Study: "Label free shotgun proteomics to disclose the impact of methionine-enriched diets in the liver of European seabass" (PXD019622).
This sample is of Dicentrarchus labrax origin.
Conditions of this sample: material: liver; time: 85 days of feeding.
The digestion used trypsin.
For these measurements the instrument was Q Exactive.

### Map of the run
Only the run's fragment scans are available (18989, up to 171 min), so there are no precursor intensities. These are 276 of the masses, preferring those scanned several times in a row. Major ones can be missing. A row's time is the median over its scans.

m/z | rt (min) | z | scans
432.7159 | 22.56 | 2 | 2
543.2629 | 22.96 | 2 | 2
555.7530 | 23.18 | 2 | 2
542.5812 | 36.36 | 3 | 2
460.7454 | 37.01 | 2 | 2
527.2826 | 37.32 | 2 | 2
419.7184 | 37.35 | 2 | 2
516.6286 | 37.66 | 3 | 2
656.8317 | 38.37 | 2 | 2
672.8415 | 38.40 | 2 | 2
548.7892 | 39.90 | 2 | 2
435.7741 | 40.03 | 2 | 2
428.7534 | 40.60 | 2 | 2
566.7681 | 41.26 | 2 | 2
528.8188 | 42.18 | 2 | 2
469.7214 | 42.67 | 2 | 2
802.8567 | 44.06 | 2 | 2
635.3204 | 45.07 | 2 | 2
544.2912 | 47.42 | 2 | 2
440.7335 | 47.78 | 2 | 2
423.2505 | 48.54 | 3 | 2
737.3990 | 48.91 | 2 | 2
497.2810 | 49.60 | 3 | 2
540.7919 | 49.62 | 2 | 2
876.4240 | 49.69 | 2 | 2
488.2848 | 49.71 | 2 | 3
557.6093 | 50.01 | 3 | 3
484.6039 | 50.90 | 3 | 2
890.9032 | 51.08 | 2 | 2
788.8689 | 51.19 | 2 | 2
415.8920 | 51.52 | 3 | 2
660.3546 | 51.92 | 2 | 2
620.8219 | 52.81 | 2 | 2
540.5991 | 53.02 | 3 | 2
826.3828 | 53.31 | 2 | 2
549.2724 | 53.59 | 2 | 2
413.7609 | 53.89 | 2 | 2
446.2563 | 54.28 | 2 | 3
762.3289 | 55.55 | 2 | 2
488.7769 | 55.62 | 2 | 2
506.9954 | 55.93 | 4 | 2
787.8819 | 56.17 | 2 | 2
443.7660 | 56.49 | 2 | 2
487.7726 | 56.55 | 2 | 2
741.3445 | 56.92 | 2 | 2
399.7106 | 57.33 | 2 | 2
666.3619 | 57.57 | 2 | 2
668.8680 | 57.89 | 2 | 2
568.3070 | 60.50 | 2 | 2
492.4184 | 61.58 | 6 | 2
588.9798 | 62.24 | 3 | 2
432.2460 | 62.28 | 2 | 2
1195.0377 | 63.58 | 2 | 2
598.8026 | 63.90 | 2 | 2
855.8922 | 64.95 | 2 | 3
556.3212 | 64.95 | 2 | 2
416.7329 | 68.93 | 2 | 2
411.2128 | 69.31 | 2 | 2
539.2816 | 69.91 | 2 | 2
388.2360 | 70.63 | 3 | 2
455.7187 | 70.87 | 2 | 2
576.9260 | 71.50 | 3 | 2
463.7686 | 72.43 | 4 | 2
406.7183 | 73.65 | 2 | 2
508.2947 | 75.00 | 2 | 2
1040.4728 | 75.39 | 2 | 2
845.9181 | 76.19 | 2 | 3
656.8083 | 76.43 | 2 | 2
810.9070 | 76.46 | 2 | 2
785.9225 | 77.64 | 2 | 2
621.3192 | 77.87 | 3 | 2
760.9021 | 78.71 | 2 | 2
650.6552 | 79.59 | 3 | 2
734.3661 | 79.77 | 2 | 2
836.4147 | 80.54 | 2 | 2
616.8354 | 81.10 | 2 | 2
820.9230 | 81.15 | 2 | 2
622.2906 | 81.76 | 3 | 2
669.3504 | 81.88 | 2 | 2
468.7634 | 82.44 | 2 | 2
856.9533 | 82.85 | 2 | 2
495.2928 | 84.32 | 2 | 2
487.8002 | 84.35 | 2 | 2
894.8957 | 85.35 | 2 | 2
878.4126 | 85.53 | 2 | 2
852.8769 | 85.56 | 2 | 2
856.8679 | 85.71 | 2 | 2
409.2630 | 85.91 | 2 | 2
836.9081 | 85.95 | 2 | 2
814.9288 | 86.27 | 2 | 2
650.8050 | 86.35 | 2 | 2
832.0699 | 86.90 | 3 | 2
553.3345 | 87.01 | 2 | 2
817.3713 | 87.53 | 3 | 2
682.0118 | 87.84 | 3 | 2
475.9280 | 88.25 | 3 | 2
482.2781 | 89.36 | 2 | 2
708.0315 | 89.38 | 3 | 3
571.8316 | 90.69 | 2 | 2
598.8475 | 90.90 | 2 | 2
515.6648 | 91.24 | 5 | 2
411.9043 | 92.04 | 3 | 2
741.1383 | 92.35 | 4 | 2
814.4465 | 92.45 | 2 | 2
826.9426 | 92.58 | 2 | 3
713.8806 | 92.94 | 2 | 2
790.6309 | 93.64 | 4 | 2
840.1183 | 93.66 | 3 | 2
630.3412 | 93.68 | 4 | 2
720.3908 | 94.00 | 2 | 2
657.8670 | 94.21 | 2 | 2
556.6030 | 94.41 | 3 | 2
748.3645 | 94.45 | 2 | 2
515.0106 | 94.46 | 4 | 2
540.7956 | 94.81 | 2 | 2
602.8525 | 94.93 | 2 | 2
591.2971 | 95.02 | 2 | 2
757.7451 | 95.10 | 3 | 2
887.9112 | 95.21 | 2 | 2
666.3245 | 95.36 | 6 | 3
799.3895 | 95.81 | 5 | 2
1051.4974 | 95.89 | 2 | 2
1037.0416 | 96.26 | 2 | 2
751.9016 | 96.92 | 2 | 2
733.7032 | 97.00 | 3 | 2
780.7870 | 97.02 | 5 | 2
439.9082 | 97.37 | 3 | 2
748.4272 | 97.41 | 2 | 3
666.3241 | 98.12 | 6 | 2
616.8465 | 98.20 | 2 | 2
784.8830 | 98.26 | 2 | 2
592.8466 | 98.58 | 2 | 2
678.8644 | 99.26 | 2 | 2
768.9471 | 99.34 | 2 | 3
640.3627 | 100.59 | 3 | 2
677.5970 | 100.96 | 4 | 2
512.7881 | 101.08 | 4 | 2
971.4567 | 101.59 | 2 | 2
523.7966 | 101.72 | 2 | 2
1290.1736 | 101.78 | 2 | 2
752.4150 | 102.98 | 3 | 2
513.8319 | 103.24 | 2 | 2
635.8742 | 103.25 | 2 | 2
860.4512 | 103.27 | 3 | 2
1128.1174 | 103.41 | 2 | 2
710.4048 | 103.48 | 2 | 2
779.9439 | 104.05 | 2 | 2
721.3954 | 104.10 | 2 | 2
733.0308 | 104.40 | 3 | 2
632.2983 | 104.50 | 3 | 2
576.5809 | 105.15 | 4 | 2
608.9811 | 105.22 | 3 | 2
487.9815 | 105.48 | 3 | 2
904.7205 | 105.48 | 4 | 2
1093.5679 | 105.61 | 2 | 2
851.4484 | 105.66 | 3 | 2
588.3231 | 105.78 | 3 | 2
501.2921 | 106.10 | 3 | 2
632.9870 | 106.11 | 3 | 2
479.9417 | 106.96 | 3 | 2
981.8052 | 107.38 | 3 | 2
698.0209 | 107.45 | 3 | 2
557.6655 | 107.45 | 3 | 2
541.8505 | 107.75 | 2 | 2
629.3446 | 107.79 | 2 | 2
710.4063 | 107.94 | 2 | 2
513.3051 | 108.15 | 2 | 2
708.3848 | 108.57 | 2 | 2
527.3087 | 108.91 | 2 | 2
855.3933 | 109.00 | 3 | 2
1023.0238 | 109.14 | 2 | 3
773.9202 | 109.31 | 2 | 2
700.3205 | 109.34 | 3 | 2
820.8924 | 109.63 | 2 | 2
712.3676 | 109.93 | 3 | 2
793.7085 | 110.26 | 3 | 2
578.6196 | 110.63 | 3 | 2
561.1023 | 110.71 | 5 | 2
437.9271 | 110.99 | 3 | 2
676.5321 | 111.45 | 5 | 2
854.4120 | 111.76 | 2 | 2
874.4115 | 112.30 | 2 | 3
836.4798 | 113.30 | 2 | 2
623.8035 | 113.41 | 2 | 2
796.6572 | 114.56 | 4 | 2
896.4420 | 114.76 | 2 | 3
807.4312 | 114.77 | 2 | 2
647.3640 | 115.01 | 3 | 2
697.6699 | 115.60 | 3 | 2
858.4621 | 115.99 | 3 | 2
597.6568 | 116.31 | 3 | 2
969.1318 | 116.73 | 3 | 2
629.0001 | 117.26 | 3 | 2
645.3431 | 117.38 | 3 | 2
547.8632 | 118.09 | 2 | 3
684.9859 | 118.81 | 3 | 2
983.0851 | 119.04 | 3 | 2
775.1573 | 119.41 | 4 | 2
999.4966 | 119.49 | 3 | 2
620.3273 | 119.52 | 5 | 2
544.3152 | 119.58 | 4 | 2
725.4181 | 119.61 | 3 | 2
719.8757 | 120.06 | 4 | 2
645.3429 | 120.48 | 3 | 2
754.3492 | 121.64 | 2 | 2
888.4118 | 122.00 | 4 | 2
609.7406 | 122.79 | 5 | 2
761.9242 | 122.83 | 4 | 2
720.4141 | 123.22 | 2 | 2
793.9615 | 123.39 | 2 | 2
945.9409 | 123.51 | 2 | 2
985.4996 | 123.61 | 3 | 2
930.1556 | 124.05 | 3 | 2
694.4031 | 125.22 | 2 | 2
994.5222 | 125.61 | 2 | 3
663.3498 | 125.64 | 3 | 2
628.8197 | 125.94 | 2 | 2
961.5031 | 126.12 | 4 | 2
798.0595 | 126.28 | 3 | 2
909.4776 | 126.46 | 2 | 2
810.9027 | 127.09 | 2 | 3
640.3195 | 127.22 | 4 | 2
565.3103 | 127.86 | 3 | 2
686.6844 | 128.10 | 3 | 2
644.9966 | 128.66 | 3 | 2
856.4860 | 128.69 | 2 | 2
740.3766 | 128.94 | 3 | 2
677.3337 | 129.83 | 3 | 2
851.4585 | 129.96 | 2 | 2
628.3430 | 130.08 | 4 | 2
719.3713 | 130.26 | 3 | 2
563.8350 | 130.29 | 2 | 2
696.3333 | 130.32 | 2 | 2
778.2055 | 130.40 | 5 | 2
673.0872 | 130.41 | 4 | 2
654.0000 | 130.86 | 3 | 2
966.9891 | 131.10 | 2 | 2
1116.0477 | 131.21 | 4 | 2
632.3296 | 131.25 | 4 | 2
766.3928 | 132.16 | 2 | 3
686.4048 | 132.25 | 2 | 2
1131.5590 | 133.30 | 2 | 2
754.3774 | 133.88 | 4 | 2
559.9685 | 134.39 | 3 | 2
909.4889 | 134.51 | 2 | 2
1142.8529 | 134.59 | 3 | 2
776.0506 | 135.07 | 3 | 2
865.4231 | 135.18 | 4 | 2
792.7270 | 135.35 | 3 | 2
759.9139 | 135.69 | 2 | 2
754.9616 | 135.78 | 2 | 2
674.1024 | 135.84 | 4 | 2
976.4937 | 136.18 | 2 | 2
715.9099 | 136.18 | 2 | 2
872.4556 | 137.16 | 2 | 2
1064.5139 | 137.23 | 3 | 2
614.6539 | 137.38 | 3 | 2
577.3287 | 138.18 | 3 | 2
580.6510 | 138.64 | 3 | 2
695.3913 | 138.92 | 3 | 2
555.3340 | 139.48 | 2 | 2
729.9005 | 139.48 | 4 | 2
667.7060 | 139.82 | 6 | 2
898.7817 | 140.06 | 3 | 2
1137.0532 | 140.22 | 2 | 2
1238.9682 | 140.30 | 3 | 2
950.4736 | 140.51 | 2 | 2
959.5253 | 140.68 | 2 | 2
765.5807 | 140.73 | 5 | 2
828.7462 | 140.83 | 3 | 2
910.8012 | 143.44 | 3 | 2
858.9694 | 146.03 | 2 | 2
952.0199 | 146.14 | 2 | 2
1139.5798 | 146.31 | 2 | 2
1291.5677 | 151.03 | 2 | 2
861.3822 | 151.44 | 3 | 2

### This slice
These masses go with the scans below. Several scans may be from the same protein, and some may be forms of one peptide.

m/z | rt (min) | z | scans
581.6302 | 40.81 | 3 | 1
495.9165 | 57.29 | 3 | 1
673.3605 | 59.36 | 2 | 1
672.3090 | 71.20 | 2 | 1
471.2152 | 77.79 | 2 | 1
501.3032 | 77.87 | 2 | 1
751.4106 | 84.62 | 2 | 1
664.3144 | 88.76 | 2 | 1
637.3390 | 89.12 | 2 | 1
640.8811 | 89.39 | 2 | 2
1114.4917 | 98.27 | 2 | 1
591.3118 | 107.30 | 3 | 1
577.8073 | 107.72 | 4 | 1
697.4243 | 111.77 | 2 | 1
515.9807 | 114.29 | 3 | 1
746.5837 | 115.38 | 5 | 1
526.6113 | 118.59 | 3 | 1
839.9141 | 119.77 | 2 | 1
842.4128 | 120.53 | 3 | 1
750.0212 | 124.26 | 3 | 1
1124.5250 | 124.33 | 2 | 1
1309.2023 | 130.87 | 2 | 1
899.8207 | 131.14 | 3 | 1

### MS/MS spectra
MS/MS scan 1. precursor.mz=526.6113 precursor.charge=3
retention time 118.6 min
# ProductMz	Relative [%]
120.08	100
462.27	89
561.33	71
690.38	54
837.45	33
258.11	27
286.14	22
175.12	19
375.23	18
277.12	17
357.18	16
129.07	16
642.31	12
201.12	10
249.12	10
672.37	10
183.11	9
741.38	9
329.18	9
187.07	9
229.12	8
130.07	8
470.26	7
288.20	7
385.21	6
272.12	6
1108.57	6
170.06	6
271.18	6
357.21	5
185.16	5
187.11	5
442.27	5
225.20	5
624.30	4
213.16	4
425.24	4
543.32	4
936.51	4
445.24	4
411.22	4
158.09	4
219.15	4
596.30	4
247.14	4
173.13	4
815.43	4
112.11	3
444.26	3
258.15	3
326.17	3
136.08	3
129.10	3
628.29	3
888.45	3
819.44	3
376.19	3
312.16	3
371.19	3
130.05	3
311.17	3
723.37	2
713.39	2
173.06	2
Best hit: AGEVLGDVFEVSSIR 0.99
From: Zgc:152830 (zgc:152830, A0A8C4IL49)
What each peak is: {"immonium F": 120.08, "y4": 462.27, "y5": 561.33, "y6": 690.38, "y7": 837.45, "b3": 258.11, "int GEV": 286.14, "y1": 175.12, "y3": 375.23, "int FE": 277.12, "b4": 357.18, "b2": 129.07, "b7": 642.31, "int SI": 201.12, "int FE-CO": 249.12, "y6-H2O": 672.37, "int SI-H2O": 183.11, "b8": 741.38, "a4": 329.18, "int GE": 187.07, "int EV": 229.12, "b5": 470.26, "y2": 288.20, "int VLGD": 385.21, "int GDV": 272.12, "y10": 1108.57, "y2-NH3": 271.18, "int VL-CO": 185.16, "int VS": 187.11, "a5": 442.27, "b7-H2O": 624.30, "int VL": 213.16, "y5-H2O": 543.32, "y8": 936.51, "y4-NH3": 445.24, "y1-NH3": 158.09, "int VF-CO": 219.15, "int VF": 247.14, "int SI-CO": 173.13, "y4-H2O": 444.26, "b9": 888.45, "y7-H2O": 819.44, "int VFE": 376.19, "b8-H2O": 723.37, "a8": 713.39, "int GD": 173.06}

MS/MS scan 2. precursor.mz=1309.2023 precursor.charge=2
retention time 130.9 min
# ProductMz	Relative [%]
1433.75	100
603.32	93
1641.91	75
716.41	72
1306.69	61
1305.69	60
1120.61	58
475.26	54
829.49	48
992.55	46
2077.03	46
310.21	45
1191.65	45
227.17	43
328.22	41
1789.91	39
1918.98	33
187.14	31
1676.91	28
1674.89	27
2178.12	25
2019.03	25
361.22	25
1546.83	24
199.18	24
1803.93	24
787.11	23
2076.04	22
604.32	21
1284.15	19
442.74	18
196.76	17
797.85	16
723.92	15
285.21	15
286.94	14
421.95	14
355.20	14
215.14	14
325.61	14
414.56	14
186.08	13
Best hit: IITITGTQDQIQNAQYLLQNSVR 0.99
From: Heterogeneous nuclear ribonucleoprotein K (hnrpkl, A0A8P4G2A4)
What each peak is: {"y12": 1433.75, "y5": 603.32, "y6": 716.41, "y11 isotope": 1306.69, "y11": 1305.69, "y9": 1120.61, "y4": 475.26, "y7": 829.49, "y8": 992.55, "y18 isotope": 2077.03, "b3-H2O": 310.21, "y10": 1191.65, "b2": 227.17, "b3": 328.22, "y15": 1789.91, "int IT-CO": 187.14, "y14": 1674.89, "y17": 2019.03, "y3": 361.22, "y13": 1546.83, "a2": 199.18, "y18": 2076.04, "int IT": 215.14}

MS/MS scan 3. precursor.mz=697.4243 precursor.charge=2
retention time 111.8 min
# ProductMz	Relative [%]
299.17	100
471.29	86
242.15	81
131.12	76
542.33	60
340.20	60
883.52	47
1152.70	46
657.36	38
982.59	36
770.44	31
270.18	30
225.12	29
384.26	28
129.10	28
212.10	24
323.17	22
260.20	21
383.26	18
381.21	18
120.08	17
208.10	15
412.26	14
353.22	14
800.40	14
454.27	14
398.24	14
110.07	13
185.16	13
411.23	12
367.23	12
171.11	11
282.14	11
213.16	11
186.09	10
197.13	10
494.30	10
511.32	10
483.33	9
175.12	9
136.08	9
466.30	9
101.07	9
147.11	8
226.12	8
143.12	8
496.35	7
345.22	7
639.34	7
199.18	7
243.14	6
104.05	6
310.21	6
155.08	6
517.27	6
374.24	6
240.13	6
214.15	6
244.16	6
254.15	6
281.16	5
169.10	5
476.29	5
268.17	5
Best hit: LQGLVLIDAPNKL 0.99
From: 2-oxo-4-hydroxy-4-carboxy-5-ureidoimidazoline decarboxylase (PRHOXNB, E6ZIS3)
What each peak is: {"b3": 299.17, "y4": 471.29, "b2": 242.15, "y5": 542.33, "int PNK": 340.20, "y8": 883.52, "y11": 1152.70, "y6": 657.36, "y9": 982.59, "y7": 770.44, "int GLV": 270.18, "b2-NH3": 225.12, "a4": 384.26, "int PN": 212.10, "y2": 260.20, "int GLVL": 383.26, "b4": 412.26, "y4-NH3": 454.27, "int QGLV": 398.24, "int LV-CO": 185.16, "int APNK": 411.23, "int GL": 171.11, "b3-NH3": 282.14, "int LV": 213.16, "int QG": 186.09, "b5-NH3": 494.30, "b5": 511.32, "a5": 483.33, "immonium Q": 101.07, "int GL-CO": 143.12, "y6-H2O": 639.34, "int NK": 243.14, "y3": 374.24, "a2": 214.15, "b3-H2O": 281.16, "int AP": 169.10}

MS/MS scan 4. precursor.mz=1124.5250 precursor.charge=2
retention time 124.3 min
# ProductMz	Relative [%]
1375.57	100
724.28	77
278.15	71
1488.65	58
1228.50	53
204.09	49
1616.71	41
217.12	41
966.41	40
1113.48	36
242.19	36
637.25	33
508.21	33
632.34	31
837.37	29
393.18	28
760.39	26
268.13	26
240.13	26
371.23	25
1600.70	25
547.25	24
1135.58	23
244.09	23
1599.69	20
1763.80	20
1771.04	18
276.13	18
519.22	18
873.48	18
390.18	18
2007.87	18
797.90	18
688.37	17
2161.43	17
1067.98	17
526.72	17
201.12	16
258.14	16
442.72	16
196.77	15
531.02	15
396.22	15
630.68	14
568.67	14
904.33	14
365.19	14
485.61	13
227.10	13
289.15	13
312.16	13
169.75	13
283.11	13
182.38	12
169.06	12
Best hit: IKENFQLFDFELSEDDMK 0.99
From: aldose reductase (LOC127359132, A0A8C4I0I2)
What each peak is: {"y11": 1375.57, "y6": 724.28, "y2": 278.15, "y12": 1488.65, "y10": 1228.50, "y13": 1616.71, "y8": 966.41, "y9": 1113.48, "b2": 242.19, "y5": 637.25, "y4": 508.21, "b5": 632.34, "y7": 837.37, "y3": 393.18, "b6": 760.39, "int KE-H2O": 240.13, "b3": 371.23, "y13-NH3 isotope": 1600.70, "b9": 1135.58, "int EN": 244.09, "y13-NH3": 1599.69, "y14": 1763.80, "int FQ": 276.13, "int ENFQ": 519.22, "b7": 873.48, "int NFQ": 390.18, "b13-NH3++": 797.90, "y17++": 1067.98, "int LS": 201.12, "int KE": 258.14}

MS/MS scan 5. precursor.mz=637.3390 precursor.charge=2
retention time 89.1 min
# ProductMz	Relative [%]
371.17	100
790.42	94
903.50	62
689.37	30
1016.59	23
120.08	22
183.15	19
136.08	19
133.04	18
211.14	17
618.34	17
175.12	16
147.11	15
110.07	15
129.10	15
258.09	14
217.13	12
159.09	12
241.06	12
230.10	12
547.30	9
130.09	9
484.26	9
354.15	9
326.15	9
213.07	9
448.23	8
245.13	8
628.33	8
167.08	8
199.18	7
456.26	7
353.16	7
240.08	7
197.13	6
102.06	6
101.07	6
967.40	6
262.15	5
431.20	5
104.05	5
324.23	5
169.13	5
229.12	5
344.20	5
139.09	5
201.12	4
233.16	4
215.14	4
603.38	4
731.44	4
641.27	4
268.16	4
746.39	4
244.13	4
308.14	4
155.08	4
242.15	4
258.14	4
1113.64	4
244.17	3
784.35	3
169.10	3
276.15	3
Best hit: C(+57.02)PIITAAVWSR 0.99
From: 2-oxo-4-hydroxy-4-carboxy-5-ureidoimidazoline decarboxylase (PRHOXNB, E6ZIS3)
What each peak is: {"b3": 371.17, "y7": 790.42, "y8": 903.50, "y6": 689.37, "y9": 1016.59, "int PI-CO": 183.15, "a1": 133.04, "int PI": 211.14, "y5": 618.34, "y1": 175.12, "b2": 258.09, "immonium W": 159.09, "a2": 230.10, "y4": 547.30, "b4": 484.26, "y3": 448.23, "p-H2O++": 628.33, "a4": 456.26, "b3-H2O": 353.16, "b2-H2O": 240.08, "int IT-H2O": 197.13, "y2": 262.15, "y3-NH3": 431.20, "int PII": 324.23, "int IT": 215.14, "int TAA": 244.13, "int AAV": 242.15, "y10": 1113.64}

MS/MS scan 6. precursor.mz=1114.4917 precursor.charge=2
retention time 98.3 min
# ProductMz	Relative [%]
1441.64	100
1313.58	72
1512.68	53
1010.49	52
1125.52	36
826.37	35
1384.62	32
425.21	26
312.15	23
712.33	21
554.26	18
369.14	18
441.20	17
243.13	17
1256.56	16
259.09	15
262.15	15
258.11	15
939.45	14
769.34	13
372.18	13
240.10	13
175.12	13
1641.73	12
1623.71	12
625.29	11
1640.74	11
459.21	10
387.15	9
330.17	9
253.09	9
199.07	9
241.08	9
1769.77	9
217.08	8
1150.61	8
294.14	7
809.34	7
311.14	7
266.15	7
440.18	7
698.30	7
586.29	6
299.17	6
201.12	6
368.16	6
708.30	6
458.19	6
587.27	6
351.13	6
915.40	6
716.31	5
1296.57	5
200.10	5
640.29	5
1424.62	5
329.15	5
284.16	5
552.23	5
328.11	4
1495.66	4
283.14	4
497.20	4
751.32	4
Best hit: ESLEEQAGAGMDALNSAEYSR 0.99
From: 2-oxo-4-hydroxy-4-carboxy-5-ureidoimidazoline decarboxylase (PRHOXNB, E6ZIS3)
What each peak is: {"y14": 1441.64, "y12": 1313.58, "y15": 1512.68, "y9": 1010.49, "y10": 1125.52, "y7": 826.37, "y13": 1384.62, "y3": 425.21, "b3-H2O": 312.15, "y6": 712.33, "y4": 554.26, "int EEQ-H2O": 369.14, "b4-H2O": 441.20, "int LE": 243.13, "y11": 1256.56, "int EE": 259.09, "y2": 262.15, "int EQ": 258.11, "y8": 939.45, "b7-H2O": 769.34, "int LEE": 372.18, "int EQ-H2O": 240.10, "y1": 175.12, "y16 isotope": 1641.73, "y16-NH3": 1623.71, "y5": 625.29, "y16": 1640.74, "b4": 459.21, "int EEQ": 387.15, "b3": 330.17, "b2-H2O": 199.07, "int EE-H2O": 241.08, "y17": 1769.77, "b2": 217.08, "y7-NH3": 809.34, "int EQA-H2O": 311.14, "b6-H2O": 698.30, "int ALN": 299.17, "int SL": 201.12, "int EEQA": 458.19, "b9": 915.40, "b6": 716.31, "int QA": 200.10, "y14-NH3": 1424.62, "int EQA": 329.15, "y15-NH3": 1495.66}

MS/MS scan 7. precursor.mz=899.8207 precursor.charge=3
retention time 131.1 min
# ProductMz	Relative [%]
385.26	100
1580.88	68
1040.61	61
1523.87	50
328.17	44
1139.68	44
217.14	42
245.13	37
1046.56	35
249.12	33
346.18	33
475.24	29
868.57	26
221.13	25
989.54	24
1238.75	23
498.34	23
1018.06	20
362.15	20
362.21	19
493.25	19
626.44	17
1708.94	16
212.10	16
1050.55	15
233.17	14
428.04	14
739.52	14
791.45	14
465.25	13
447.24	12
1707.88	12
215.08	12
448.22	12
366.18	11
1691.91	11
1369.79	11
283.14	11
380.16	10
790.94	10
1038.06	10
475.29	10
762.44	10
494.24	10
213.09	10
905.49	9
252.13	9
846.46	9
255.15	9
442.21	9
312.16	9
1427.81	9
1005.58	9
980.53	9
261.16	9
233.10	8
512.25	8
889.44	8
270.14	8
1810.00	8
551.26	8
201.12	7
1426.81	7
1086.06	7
Best hit: IMTFIGGPATQGPGMVVGDELKIPIR 0.99
From: Protein transport protein SEC23 (sec23a, A0A8P4FZ68)
What each peak is: {"y3": 385.26, "y15": 1580.88, "y9": 1040.61, "y14": 1523.87, "b3-H2O": 328.17, "y10": 1139.68, "a2": 217.14, "b2": 245.13, "y21++": 1046.56, "int TF": 249.12, "b3": 346.18, "b4-H2O": 475.24, "y7": 868.57, "int TF-CO": 221.13, "y19++": 989.54, "y11": 1238.75, "y4": 498.34, "y20++": 1018.06, "int MTF-H2O": 362.15, "int TFI": 362.21, "b4": 493.25, "y5": 626.44, "y16": 1708.94, "int GGP": 212.10, "int FI-CO": 233.17, "y6": 739.52, "y15++ isotope": 791.45, "a4": 465.25, "int MT-H2O": 215.08, "y16-NH3": 1691.91, "y12": 1369.79, "int QGP": 283.14, "int MTF": 380.16, "y15++": 790.94, "y21-NH3++": 1038.06, "y14++": 762.44, "y17++": 905.49, "int PAT-H2O": 252.13, "y16-NH3++": 846.46, "y13 isotope": 1427.81, "y19-H2O++": 980.53, "int FI": 261.16, "int MT": 233.10, "int PAT": 270.14, "y17": 1810.00, "y13": 1426.81}

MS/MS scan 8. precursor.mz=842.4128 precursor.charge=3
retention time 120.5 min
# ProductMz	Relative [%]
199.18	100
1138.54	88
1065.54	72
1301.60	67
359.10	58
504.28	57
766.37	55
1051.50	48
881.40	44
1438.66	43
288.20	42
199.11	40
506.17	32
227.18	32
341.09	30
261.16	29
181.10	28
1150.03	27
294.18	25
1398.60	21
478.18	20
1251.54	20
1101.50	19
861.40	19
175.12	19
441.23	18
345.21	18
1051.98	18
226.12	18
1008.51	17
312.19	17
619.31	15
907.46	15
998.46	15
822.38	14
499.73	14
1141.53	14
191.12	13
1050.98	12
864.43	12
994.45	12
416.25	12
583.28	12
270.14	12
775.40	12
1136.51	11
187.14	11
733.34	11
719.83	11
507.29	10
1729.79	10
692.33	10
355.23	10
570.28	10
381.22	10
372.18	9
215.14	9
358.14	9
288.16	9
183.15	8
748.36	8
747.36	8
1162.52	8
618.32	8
Best hit: IIPTLEEYQHYSGIDFDSELR 0.99
From: Heterogeneous nuclear ribonucleoprotein K (hnrpkl, A0A8P4G2A4)
What each peak is: {"a2": 199.18, "y10": 1138.54, "y11": 1301.60, "y4": 504.28, "y6": 766.37, "y9": 1051.50, "y7": 881.40, "y12": 1438.66, "y2": 288.20, "int PT": 199.11, "b2": 227.18, "int PT-H2O": 181.10, "y19++": 1150.03, "int IPT-H2O": 294.18, "y18++": 1101.50, "y1": 175.12, "int PTLE": 441.23, "int IPT": 312.19, "y5": 619.31, "y17++": 1050.98, "y16++": 994.45, "int TL-CO": 187.14, "int PTLEEY": 733.34, "y12++": 719.83, "y14": 1729.79, "int PTLEE": 570.28, "int LEE": 372.18, "int TL": 215.14, "y6-H2O": 748.36}

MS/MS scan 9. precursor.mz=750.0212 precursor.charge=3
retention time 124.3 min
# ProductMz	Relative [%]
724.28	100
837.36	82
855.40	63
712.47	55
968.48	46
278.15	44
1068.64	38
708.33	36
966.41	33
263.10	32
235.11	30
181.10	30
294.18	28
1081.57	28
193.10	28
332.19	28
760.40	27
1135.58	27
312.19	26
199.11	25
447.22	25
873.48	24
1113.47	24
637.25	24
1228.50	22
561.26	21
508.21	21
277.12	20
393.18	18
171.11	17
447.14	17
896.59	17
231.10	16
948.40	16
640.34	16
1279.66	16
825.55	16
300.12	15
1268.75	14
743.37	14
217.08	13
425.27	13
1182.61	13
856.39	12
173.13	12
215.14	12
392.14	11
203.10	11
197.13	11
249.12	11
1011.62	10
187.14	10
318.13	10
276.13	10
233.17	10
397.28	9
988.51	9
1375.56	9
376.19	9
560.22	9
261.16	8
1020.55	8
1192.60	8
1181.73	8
The same neutral mass as scan 4, at another charge and at about the same time. Recurring here: scan 4's y4, y5, y6, y7, y8, y9, y10 and y11.
Best hit: IKENFQLFDFELSEDDMK 0.99
From: aldose reductase (LOC127359132, A0A8C4I0I2)
What each peak is: {"y6": 724.28, "y7": 837.36, "y2": 278.15, "y8": 966.41, "b6": 760.40, "b9": 1135.58, "b7": 873.48, "y9": 1113.47, "y5": 637.25, "y10": 1228.50, "y4": 508.21, "y3": 393.18, "int SEDD": 447.14, "y8-H2O": 948.40, "b6-NH3": 743.37, "int DFE": 392.14, "y11": 1375.56, "int LFD": 376.19, "b8": 1020.55}

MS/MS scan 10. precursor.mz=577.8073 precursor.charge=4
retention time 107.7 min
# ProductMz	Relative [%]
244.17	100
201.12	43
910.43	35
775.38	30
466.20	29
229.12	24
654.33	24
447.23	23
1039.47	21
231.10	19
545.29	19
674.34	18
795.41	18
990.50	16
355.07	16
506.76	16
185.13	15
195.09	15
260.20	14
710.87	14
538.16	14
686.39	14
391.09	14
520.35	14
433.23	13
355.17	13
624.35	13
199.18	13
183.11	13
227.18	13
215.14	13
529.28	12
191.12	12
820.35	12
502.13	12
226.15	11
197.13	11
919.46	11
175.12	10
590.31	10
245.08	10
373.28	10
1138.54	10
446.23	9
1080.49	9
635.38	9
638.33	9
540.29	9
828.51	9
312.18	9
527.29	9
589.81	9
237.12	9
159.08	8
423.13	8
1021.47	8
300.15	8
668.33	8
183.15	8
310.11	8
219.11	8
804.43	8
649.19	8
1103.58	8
Best hit: VKDEQLHSGLAELLTEVSDPK 0.90
From: Serpin H1 (serpinh1a, A0A8C4EBU5)
What each peak is: {"y2": 244.17, "y7": 775.38, "b12++": 654.33, "y5": 545.29, "y6": 674.34, "b13++": 710.87, "y2-H2O": 226.15, "b8-H2O": 919.46, "b11++ isotope": 590.31, "y4": 446.23, "b11++": 589.81}

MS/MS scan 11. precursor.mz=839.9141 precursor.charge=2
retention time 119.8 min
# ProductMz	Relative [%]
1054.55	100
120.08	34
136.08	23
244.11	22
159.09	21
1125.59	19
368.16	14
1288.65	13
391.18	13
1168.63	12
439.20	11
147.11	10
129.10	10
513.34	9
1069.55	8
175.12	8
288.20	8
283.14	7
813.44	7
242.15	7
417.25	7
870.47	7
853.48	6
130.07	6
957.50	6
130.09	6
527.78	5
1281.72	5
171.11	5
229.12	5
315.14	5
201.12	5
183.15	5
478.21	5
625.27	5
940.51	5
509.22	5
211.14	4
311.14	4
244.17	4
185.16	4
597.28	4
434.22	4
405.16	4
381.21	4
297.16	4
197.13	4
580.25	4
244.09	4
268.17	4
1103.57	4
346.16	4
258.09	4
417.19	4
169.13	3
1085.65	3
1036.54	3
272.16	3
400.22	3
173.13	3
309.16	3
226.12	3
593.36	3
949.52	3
Best hit: WGFYAPSGPALDEIR 0.99
From: NAD(P)H oxidoreductase RTN4IP1, mitochondrial (rtn4ip1, A0A8P4G9T6)
What each peak is: {"y10": 1054.55, "immonium F": 120.08, "immonium Y": 136.08, "b2": 244.11, "immonium W": 159.09, "y11": 1125.59, "int GFY": 368.16, "y12": 1288.65, "b3": 391.18, "int GFYA": 439.20, "y1": 175.12, "y2": 288.20, "int FY-CO": 283.14, "y7": 813.44, "y3": 417.25, "y8": 870.47, "y9": 957.50, "y10++": 527.78, "int LD": 229.12, "int LD-CO": 201.12, "b5": 625.27, "int FY": 311.14, "a5": 597.28, "y10-H2O": 1036.54, "y3-NH3": 400.22, "int GPA": 226.12}

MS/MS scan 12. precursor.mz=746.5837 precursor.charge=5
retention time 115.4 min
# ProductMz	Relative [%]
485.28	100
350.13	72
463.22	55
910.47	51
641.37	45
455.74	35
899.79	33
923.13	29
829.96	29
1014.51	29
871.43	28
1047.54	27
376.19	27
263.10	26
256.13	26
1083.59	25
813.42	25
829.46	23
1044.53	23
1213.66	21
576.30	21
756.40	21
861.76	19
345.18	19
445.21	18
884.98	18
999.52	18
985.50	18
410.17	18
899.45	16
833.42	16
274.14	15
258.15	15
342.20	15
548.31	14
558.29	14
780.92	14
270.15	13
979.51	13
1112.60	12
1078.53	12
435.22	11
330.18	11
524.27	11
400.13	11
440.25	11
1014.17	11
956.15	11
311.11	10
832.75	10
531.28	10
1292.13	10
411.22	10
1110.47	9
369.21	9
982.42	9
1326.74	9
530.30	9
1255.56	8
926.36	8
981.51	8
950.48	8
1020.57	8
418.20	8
Best hit: ISFDLLSSVALSGTNHEGDQPPHLTLKDDGVPVNR 0.99
From: Electron transfer flavoprotein-ubiquinone oxidoreductase (etfdh, A0A8C4HPZ1)
What each peak is: {"y4": 485.28, "int SFD": 350.13, "b4": 463.22, "y6": 641.37, "y25+++ isotope": 899.79, "y26+++": 923.13, "y15++ isotope": 829.96, "y29+++ isotope": 1014.51, "y8": 871.43, "int FDL": 376.19, "int FD": 263.10, "int SSV-H2O": 256.13, "y15++": 829.46, "y11": 1213.66, "b5": 576.30, "y7": 756.40, "y24+++": 861.76, "int SSVA": 345.18, "b4-H2O": 445.21, "y16-NH3++": 884.98, "y9": 999.52, "y25+++": 899.45, "int SSV": 274.14, "int SVA": 258.15, "int DLL": 342.20, "a5": 548.31, "b5-H2O": 558.29, "y14++": 780.92, "y18++": 979.51, "y10": 1112.60, "a4": 435.22, "b3-H2O": 330.18, "y29+++": 1014.17, "y27+++": 956.15, "y23+++": 832.75, "y24++": 1292.13, "y12": 1326.74, "y9-H2O": 981.51}

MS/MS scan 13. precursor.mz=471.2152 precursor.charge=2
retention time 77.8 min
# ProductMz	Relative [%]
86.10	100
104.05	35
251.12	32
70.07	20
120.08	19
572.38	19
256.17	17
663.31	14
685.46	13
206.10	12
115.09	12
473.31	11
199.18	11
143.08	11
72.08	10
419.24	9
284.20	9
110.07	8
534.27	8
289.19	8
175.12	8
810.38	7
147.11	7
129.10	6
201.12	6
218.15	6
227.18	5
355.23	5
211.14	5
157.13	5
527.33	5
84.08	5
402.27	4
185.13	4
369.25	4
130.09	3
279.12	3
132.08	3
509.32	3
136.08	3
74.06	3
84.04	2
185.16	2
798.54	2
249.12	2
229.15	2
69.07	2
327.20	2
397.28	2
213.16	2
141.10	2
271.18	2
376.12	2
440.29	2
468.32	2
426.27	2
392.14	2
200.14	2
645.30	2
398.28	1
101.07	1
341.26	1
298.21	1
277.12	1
Best hit: MFEDMIR 0.99
From: FinTRIM family, member 82 (ftr82, A0A8P4GAA8)
What each peak is: {"immonium L/I": 86.10, "immonium M": 104.05, "a2": 251.12, "immonium F": 120.08, "y5": 663.31, "y3": 419.24, "y4": 534.27, "y1": 175.12, "y6": 810.38, "b2": 279.12, "immonium E-H2O": 84.04, "int FE-CO": 249.12, "y2-NH3": 271.18, "int EDM": 376.12, "int FED": 392.14, "y5-H2O": 645.30, "int FE": 277.12}

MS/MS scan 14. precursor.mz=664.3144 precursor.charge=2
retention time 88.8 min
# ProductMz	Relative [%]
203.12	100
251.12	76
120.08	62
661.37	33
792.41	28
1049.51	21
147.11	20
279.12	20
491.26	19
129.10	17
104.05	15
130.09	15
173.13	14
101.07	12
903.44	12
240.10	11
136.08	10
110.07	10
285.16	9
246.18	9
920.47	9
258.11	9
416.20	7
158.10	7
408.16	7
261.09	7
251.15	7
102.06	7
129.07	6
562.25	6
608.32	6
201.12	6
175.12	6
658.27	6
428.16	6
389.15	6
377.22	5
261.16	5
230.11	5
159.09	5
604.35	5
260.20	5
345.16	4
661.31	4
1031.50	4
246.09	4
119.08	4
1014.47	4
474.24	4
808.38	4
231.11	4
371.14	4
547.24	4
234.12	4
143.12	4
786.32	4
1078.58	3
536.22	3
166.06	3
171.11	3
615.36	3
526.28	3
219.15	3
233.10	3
Best hit: FMEQMGINMVK 0.99
From: Cellular retinoic acid-binding protein 1 (IGFBP, W8FWJ4)
What each peak is: {"a2": 251.12, "immonium F": 120.08, "y6": 661.37, "y7": 792.41, "y9": 1049.51, "y1": 147.11, "b2": 279.12, "y4": 491.26, "y1-H2O": 129.10, "immonium M": 104.05, "y1-NH3": 130.09, "immonium Q": 101.07, "y8-NH3": 903.44, "int EQ-H2O": 240.10, "int GIN": 285.16, "y2": 246.18, "y8": 920.47, "int EQ": 258.11, "int MGIN": 416.20, "b3": 408.16, "int ME": 261.09, "immonium E": 102.06, "int MEQ": 389.15, "y3": 377.22, "int EQ-CO": 230.11, "y5": 604.35, "int NMV": 345.16, "y9-H2O": 1031.50, "int NM": 246.09, "y4-NH3": 474.24, "int MV": 231.11, "int MEQ-H2O": 371.14, "int GI-CO": 143.12, "b4": 536.22, "int GI": 171.11, "int ME-CO": 233.10}

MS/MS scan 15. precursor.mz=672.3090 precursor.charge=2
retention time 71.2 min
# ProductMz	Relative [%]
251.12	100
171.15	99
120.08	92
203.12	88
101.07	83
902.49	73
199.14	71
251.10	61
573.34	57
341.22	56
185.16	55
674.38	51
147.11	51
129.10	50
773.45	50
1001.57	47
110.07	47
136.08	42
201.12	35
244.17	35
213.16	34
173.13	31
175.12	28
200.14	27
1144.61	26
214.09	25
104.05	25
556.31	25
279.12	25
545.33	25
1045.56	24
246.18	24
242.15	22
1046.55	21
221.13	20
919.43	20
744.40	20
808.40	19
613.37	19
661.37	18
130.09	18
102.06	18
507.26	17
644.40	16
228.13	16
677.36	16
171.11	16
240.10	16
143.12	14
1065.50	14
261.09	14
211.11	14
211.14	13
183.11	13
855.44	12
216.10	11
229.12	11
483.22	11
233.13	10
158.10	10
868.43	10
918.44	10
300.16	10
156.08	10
Relative to scan 14, this peptide measures about 15.99 Da heavier. The peaks in common include scan 14's b2, y1 and y2. Moved by the same mass: that scan's y4 to 507.26, y6 to 677.36, y7 to 808.40, y9 to 1065.50.
Best hit: FMEQMGINM(+15.99)VK 0.95; or FMEQM(+15.99)GINMVK 0.05
Positional isomers that this scan does not fully resolve.
From: Cellular retinoic acid-binding protein 1 (IGFBP, W8FWJ4)
What each peak is, taking the likeliest candidate: {"a2": 251.12, "immonium F": 120.08, "immonium Q": 101.07, "y1": 147.11, "y1-H2O": 129.10, "immonium M": 104.05, "b2": 279.12, "y2": 246.18, "y8-NH3": 919.43, "y7-CH4SO": 744.40, "y7": 808.40, "y6-CH4SO": 613.37, "y1-NH3": 130.09, "immonium E": 102.06, "y4": 507.26, "y6": 677.36, "y9": 1065.50}
Apparently also in the isolation window: VLQVEVTPTISR [z=2] - y1 175.12, b2 213.16, b3 341.22, y5 573.34, y6 674.38, y7 773.45, y8 902.49

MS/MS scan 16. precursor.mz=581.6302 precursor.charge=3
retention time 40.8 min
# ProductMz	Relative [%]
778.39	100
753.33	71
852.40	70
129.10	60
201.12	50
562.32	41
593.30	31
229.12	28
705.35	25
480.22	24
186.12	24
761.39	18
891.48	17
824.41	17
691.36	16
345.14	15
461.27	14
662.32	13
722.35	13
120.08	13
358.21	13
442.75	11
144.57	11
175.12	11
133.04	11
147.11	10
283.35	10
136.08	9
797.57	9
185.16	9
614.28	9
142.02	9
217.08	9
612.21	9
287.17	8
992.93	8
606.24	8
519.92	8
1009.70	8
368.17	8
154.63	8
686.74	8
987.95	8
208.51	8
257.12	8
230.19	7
Best hit: DLNHIC(+57.02)VISETGKEK 0.99
From: Hypoxanthine phosphoribosyltransferase (hprt1, A0A8P4K156)
What each peak is: {"y7": 778.39, "b6": 753.33, "b7": 852.40, "y1-H2O": 129.10, "a2": 201.12, "y5": 562.32, "b5": 593.30, "b2": 229.12, "b4": 480.22, "int GK": 186.12, "y8": 891.48, "a7": 824.41, "y6": 691.36, "y4": 461.27, "immonium C(cam)": 133.04, "y1": 147.11, "int SE": 217.08, "int TGK": 287.17, "b6-H2O++": 368.17}

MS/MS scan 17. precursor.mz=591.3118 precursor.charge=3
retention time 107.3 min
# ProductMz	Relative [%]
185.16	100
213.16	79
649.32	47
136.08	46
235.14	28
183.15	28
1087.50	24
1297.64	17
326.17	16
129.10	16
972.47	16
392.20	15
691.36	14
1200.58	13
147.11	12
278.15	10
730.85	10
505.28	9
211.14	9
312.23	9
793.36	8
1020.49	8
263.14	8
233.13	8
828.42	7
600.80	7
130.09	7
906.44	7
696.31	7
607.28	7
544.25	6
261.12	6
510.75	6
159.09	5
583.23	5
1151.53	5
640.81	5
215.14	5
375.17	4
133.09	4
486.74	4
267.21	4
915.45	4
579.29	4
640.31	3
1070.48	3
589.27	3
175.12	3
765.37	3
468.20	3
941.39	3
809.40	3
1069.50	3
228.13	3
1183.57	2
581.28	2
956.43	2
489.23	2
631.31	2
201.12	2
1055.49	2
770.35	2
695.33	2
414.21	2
Best hit: VLVYPLDGSHWINMK 0.85; or VLVYPIDGSHWINMK 0.10
Mass alone cannot separate the I and L versions.
From: UDP-glucuronosyltransferase (LOC127376571, A0A8P4K1H8)
What each peak is, taking the likeliest candidate: {"a2": 185.16, "b2": 213.16, "y11++": 649.32, "immonium Y": 136.08, "int VY-CO": 235.14, "int PL-CO": 183.15, "y9": 1087.50, "y11": 1297.64, "int PLD": 326.17, "y1-H2O": 129.10, "y8": 972.47, "y3": 392.20, "y5": 691.36, "y10": 1200.58, "y1": 147.11, "y2": 278.15, "y12++": 730.85, "y4": 505.28, "int PL": 211.14, "b3": 312.23, "int VY": 263.14, "y6": 828.42, "y10++": 600.80, "y1-NH3": 130.09, "int PLDGSH": 607.28, "y9++": 544.25, "y2-NH3": 261.12, "immonium W": 159.09, "y11-NH3++": 640.81, "y3-NH3": 375.17, "y8++": 486.74, "y7": 915.45, "y11-H2O++": 640.31, "int GSHW": 468.20, "int IN": 228.13, "int YPLD": 489.23, "int WIN": 414.21}

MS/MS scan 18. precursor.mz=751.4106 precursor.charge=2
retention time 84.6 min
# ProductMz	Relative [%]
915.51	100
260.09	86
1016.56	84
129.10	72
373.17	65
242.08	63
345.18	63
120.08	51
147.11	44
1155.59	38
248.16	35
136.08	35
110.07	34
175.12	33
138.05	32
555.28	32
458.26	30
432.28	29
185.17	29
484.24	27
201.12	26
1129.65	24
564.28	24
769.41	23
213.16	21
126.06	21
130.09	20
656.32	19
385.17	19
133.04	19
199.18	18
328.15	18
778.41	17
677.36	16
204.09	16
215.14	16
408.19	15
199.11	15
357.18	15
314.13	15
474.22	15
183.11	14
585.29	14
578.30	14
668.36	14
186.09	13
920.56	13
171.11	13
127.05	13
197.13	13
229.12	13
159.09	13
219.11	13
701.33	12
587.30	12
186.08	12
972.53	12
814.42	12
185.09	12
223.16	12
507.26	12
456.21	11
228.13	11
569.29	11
Best hit: GSDLITPTDAVAITK 0.99
From: Vacuolar protein sorting-associated protein 45 (vps45, A0A8P4KHB2)
What each peak is: {"y9": 915.51, "b3": 260.09, "y10": 1016.56, "y1-H2O": 129.10, "b4": 373.17, "b3-H2O": 242.08, "a4": 345.18, "y1": 147.11, "y2": 248.16, "int PTDAVA": 555.28, "y9++": 458.26, "y4": 432.28, "int PTDAV": 484.24, "y11": 1129.65, "y1-NH3": 130.09, "int PTDA": 385.17, "int DAVA": 357.18, "int PTD": 314.13, "b2-H2O": 127.05, "b6": 587.30, "b6-H2O": 569.29}

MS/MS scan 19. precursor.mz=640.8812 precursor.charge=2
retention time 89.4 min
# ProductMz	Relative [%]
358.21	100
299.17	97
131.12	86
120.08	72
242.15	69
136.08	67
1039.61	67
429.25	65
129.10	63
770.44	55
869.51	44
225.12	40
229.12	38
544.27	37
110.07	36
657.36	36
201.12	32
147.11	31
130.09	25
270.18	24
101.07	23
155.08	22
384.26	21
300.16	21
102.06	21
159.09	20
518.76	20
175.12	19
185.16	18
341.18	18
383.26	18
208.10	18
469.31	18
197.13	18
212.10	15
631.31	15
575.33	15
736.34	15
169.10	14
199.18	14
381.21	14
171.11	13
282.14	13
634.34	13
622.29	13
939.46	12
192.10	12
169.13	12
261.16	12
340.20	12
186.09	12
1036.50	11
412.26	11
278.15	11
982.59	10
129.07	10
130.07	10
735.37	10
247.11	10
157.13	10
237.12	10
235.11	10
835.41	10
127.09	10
Compared with scan 3, the neutral mass is about 113.09 Da lighter. Shared peaks include scan 3's b2, b3 and b4. Shifted by that mass: that scan's y2 to 147.11 (y1 here), y3 to 261.16 (y2 here), y4 to 358.21 (y3 here), y5 to 429.25 (y4 here), y6 to 544.27 (y5 here).
Best hit: LQGLVLIDAPNK 0.99
From: 2-oxo-4-hydroxy-4-carboxy-5-ureidoimidazoline decarboxylase (PRHOXNB, E6ZIS3)
What each peak is: {"y3": 358.21, "b3": 299.17, "b2": 242.15, "y10": 1039.61, "y4": 429.25, "y1-H2O": 129.10, "y7": 770.44, "y8": 869.51, "b2-NH3": 225.12, "int ID": 229.12, "y5": 544.27, "y6": 657.36, "int ID-CO": 201.12, "y1": 147.11, "y1-NH3": 130.09, "int GLV": 270.18, "immonium Q": 101.07, "a4": 384.26, "int IDA": 300.16, "y3-NH3": 341.18, "int GLVL": 383.26, "int PN": 212.10, "y11-H2O++": 575.33, "int AP": 169.10, "int GL": 171.11, "b3-NH3": 282.14, "y2": 261.16, "y3-H2O": 340.20, "int QG": 186.09, "b4": 412.26, "y9": 982.59}

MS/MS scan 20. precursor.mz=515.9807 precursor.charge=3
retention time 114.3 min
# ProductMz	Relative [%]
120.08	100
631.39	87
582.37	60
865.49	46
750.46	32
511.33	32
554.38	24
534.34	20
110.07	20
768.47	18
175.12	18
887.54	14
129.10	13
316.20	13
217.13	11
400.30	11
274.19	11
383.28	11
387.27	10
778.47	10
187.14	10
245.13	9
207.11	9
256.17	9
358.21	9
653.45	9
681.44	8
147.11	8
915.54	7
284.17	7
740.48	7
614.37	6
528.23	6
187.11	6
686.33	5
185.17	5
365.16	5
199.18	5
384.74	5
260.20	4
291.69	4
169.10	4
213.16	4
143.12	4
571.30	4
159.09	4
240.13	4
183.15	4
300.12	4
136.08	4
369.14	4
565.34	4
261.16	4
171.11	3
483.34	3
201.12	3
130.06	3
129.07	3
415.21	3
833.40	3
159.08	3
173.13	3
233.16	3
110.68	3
Best hit: RILQAVSFPFLVR 0.99
From: cAMP-dependent protein kinase catalytic subunit alpha (prkacaa, A0A8C4DW79)
What each peak is: {"immonium F": 120.08, "y5": 631.39, "b5": 582.37, "y7": 865.49, "b7-H2O": 750.46, "b4": 511.33, "a5": 554.38, "y4": 534.34, "b7": 768.47, "y1": 175.12, "a8": 887.54, "y5++": 316.20, "int FP-CO": 217.13, "y2": 274.19, "b3": 383.28, "y3": 387.27, "y6": 778.47, "int FP": 245.13, "b4++": 256.17, "int PFL": 358.21, "a6": 653.45, "b6": 681.44, "b8": 915.54, "a7": 740.48, "y5-NH3": 614.37, "int VS": 187.11, "int LV-CO": 185.17, "b7++": 384.74, "b5++": 291.69, "int VS-H2O": 169.10, "int LV": 213.16, "int AV-CO": 143.12, "b5-NH3": 565.34, "int FL": 261.16, "int AV": 171.11, "a4": 483.34, "int FL-CO": 233.16}

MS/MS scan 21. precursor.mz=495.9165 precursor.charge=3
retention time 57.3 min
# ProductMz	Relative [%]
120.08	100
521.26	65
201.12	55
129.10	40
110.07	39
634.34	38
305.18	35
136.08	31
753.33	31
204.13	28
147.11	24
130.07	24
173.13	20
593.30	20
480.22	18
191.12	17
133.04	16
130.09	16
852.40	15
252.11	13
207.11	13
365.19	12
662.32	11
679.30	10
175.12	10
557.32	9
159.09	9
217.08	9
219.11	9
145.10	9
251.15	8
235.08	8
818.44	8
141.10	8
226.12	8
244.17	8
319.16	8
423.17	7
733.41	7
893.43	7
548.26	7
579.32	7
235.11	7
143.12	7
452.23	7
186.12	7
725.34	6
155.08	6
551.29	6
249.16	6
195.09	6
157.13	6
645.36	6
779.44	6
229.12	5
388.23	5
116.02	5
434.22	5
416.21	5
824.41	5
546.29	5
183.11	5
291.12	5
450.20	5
Compared with scan 16, the neutral mass is about 257.14 Da lighter. The peaks in common include that scan's b2, b4, b5, b6, b7 and y1. Shifted by that mass: that scan's y4 to 204.13 (y2 here), y5 to 305.18 (y3 here), y6 to 434.22 (y4 here), y7 to 521.26 (y5 here), y8 to 634.34 (y6 here).
Best hit: DLNHIC(+57.02)VISETGK 0.99
From: Hypoxanthine phosphoribosyltransferase (hprt1, A0A8P4K156)
What each peak is: {"y5": 521.26, "a2": 201.12, "y1-H2O": 129.10, "immonium H": 110.07, "y6": 634.34, "y3": 305.18, "b6": 753.33, "y2": 204.13, "y1": 147.11, "b5": 593.30, "b4": 480.22, "immonium C(cam)": 133.04, "y1-NH3": 130.09, "b7": 852.40, "int NH": 252.11, "int LNH": 365.19, "int SE": 217.08, "int HI": 251.15, "y7": 733.41, "y8": 893.43, "a4": 452.23, "y2-H2O": 186.12, "a6": 725.34, "b2": 229.12, "y4": 434.22, "y4-H2O": 416.21, "a7": 824.41}

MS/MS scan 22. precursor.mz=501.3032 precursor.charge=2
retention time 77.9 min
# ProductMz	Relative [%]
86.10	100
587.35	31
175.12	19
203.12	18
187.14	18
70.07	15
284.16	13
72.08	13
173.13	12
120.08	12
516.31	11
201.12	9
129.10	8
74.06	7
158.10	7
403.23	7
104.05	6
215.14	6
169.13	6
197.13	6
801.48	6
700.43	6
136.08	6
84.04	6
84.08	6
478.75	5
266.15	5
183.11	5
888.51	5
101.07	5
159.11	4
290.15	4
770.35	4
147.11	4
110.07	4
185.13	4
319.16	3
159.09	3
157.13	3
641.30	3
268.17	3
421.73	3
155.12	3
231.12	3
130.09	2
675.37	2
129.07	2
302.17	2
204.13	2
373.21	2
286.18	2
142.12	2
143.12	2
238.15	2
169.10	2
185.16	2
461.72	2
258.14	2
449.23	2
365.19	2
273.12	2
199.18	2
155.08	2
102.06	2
Best hit: ISTIAILDR 0.99
From: Cadherin 2, type 1, N-cadherin (neuronal) (LOC127350795, A0A8C4F3W2)
What each peak is: {"immonium L/I": 86.10, "y5": 587.35, "y1": 175.12, "int TI-CO": 187.14, "b3-H2O": 284.16, "a2": 173.13, "y4": 516.31, "b2": 201.12, "immonium T": 74.06, "y3": 403.23, "int TI": 215.14, "int TI-H2O": 197.13, "y7": 801.48, "y6": 700.43, "b2-H2O": 183.11, "y8": 888.51, "y2": 290.15, "int IA": 185.13, "int IA-CO": 157.13, "int TIA-H2O": 268.17, "b3": 302.17, "int STIA": 373.21, "int TIA": 286.18, "y2-NH3": 273.12}

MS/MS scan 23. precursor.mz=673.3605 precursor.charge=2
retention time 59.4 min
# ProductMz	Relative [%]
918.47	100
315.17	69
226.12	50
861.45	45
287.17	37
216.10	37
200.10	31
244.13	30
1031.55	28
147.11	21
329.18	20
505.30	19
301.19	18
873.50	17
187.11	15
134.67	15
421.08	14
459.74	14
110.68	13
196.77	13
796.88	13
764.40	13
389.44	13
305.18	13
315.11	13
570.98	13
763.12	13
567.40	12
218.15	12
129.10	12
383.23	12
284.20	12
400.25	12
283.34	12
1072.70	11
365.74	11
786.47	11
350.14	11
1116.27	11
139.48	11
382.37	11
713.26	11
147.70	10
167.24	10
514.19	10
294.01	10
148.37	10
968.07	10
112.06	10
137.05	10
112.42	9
Best hit: VSGAIGPC(+57.02)VSLSAK 0.99
From: Protein transport protein SEC23 (sec23a, A0A8P4FZ68)
What each peak is: {"y9": 918.47, "b4": 315.17, "b3-H2O": 226.12, "y8": 861.45, "y3-H2O": 287.17, "int SGA": 216.10, "b3": 244.13, "y10": 1031.55, "y1": 147.11, "int SGAI": 329.18, "y5": 505.30, "b2": 187.11, "y9++": 459.74, "y7": 764.40, "y3": 305.18, "int GPC(+57.02)": 315.11, "y2": 218.15, "y1-H2O": 129.10, "y4-H2O": 400.25}

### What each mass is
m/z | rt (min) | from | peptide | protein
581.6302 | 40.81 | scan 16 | DLNHIC(+57.02)VISETGKEK | hprt1
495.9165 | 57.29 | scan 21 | DLNHIC(+57.02)VISETGK | hprt1
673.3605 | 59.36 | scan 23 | VSGAIGPC(+57.02)VSLSAK | sec23a
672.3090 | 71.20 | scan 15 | FMEQMGINM(+15.99)VK (site uncertain) | IGFBP
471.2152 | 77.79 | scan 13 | MFEDMIR | ftr82
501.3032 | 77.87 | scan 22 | ISTIAILDR | Cadherin 2, type 1, N-cadherin (neuronal) (A0A8C4F3W2)
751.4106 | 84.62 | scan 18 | GSDLITPTDAVAITK | vps45
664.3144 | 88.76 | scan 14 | FMEQMGINMVK | IGFBP
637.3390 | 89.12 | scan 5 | C(+57.02)PIITAAVWSR | PRHOXNB
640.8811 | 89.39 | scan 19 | LQGLVLIDAPNK | PRHOXNB
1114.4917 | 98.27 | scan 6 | ESLEEQAGAGMDALNSAEYSR | PRHOXNB
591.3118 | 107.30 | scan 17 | VLVYPLDGSHWINMK | UDP-glucuronosyltransferase (A0A8P4K1H8)
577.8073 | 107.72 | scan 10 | VKDEQLHSGLAELLTEVSDPK | serpinh1a
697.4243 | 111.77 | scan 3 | LQGLVLIDAPNKL | PRHOXNB
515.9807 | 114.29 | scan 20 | RILQAVSFPFLVR | prkacaa
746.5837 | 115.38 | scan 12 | ISFDLLSSVALSGTNHEGDQPPHLTLKDDGVPVNR | etfdh
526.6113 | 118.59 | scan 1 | AGEVLGDVFEVSSIR | Zgc:152830 (A0A8C4IL49)
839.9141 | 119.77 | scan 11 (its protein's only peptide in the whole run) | WGFYAPSGPALDEIR | rtn4ip1 (rests on one peptide)
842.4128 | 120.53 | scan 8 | IIPTLEEYQHYSGIDFDSELR | hnrpkl
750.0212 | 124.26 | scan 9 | IKENFQLFDFELSEDDMK | aldose reductase (A0A8C4I0I2)
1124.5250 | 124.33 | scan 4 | IKENFQLFDFELSEDDMK | aldose reductase (A0A8C4I0I2)
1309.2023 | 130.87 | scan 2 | IITITGTQDQIQNAQYLLQNSVR | hnrpkl
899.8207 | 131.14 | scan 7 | IMTFIGGPATQGPGMVVGDELKIPIR | sec23a

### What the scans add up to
- Scans 2 and 8: 2 peptides of Heterogeneous nuclear ribonucleoprotein K (hnrpkl, A0A8P4G2A4). These scans cover residues 105-125 and 401-423 of its 430 residues.
- Scans 3, 5, 6 and 19: 4 peptides of 2-oxo-4-hydroxy-4-carboxy-5-ureidoimidazoline decarboxylase (PRHOXNB, E6ZIS3). These scans cover residues 25-35, 83-103 and 162-174 of its 174 residues.
- Scans 7 and 23: 2 peptides of Protein transport protein SEC23 (sec23a, A0A8P4FZ68). These scans cover residues 285-310 and 415-428 of its 770 residues.
- Scans 16 and 21: 2 peptides of Hypoxanthine phosphoribosyltransferase (hprt1, A0A8P4K156). These scans cover residues 201-215 of its 218 residues.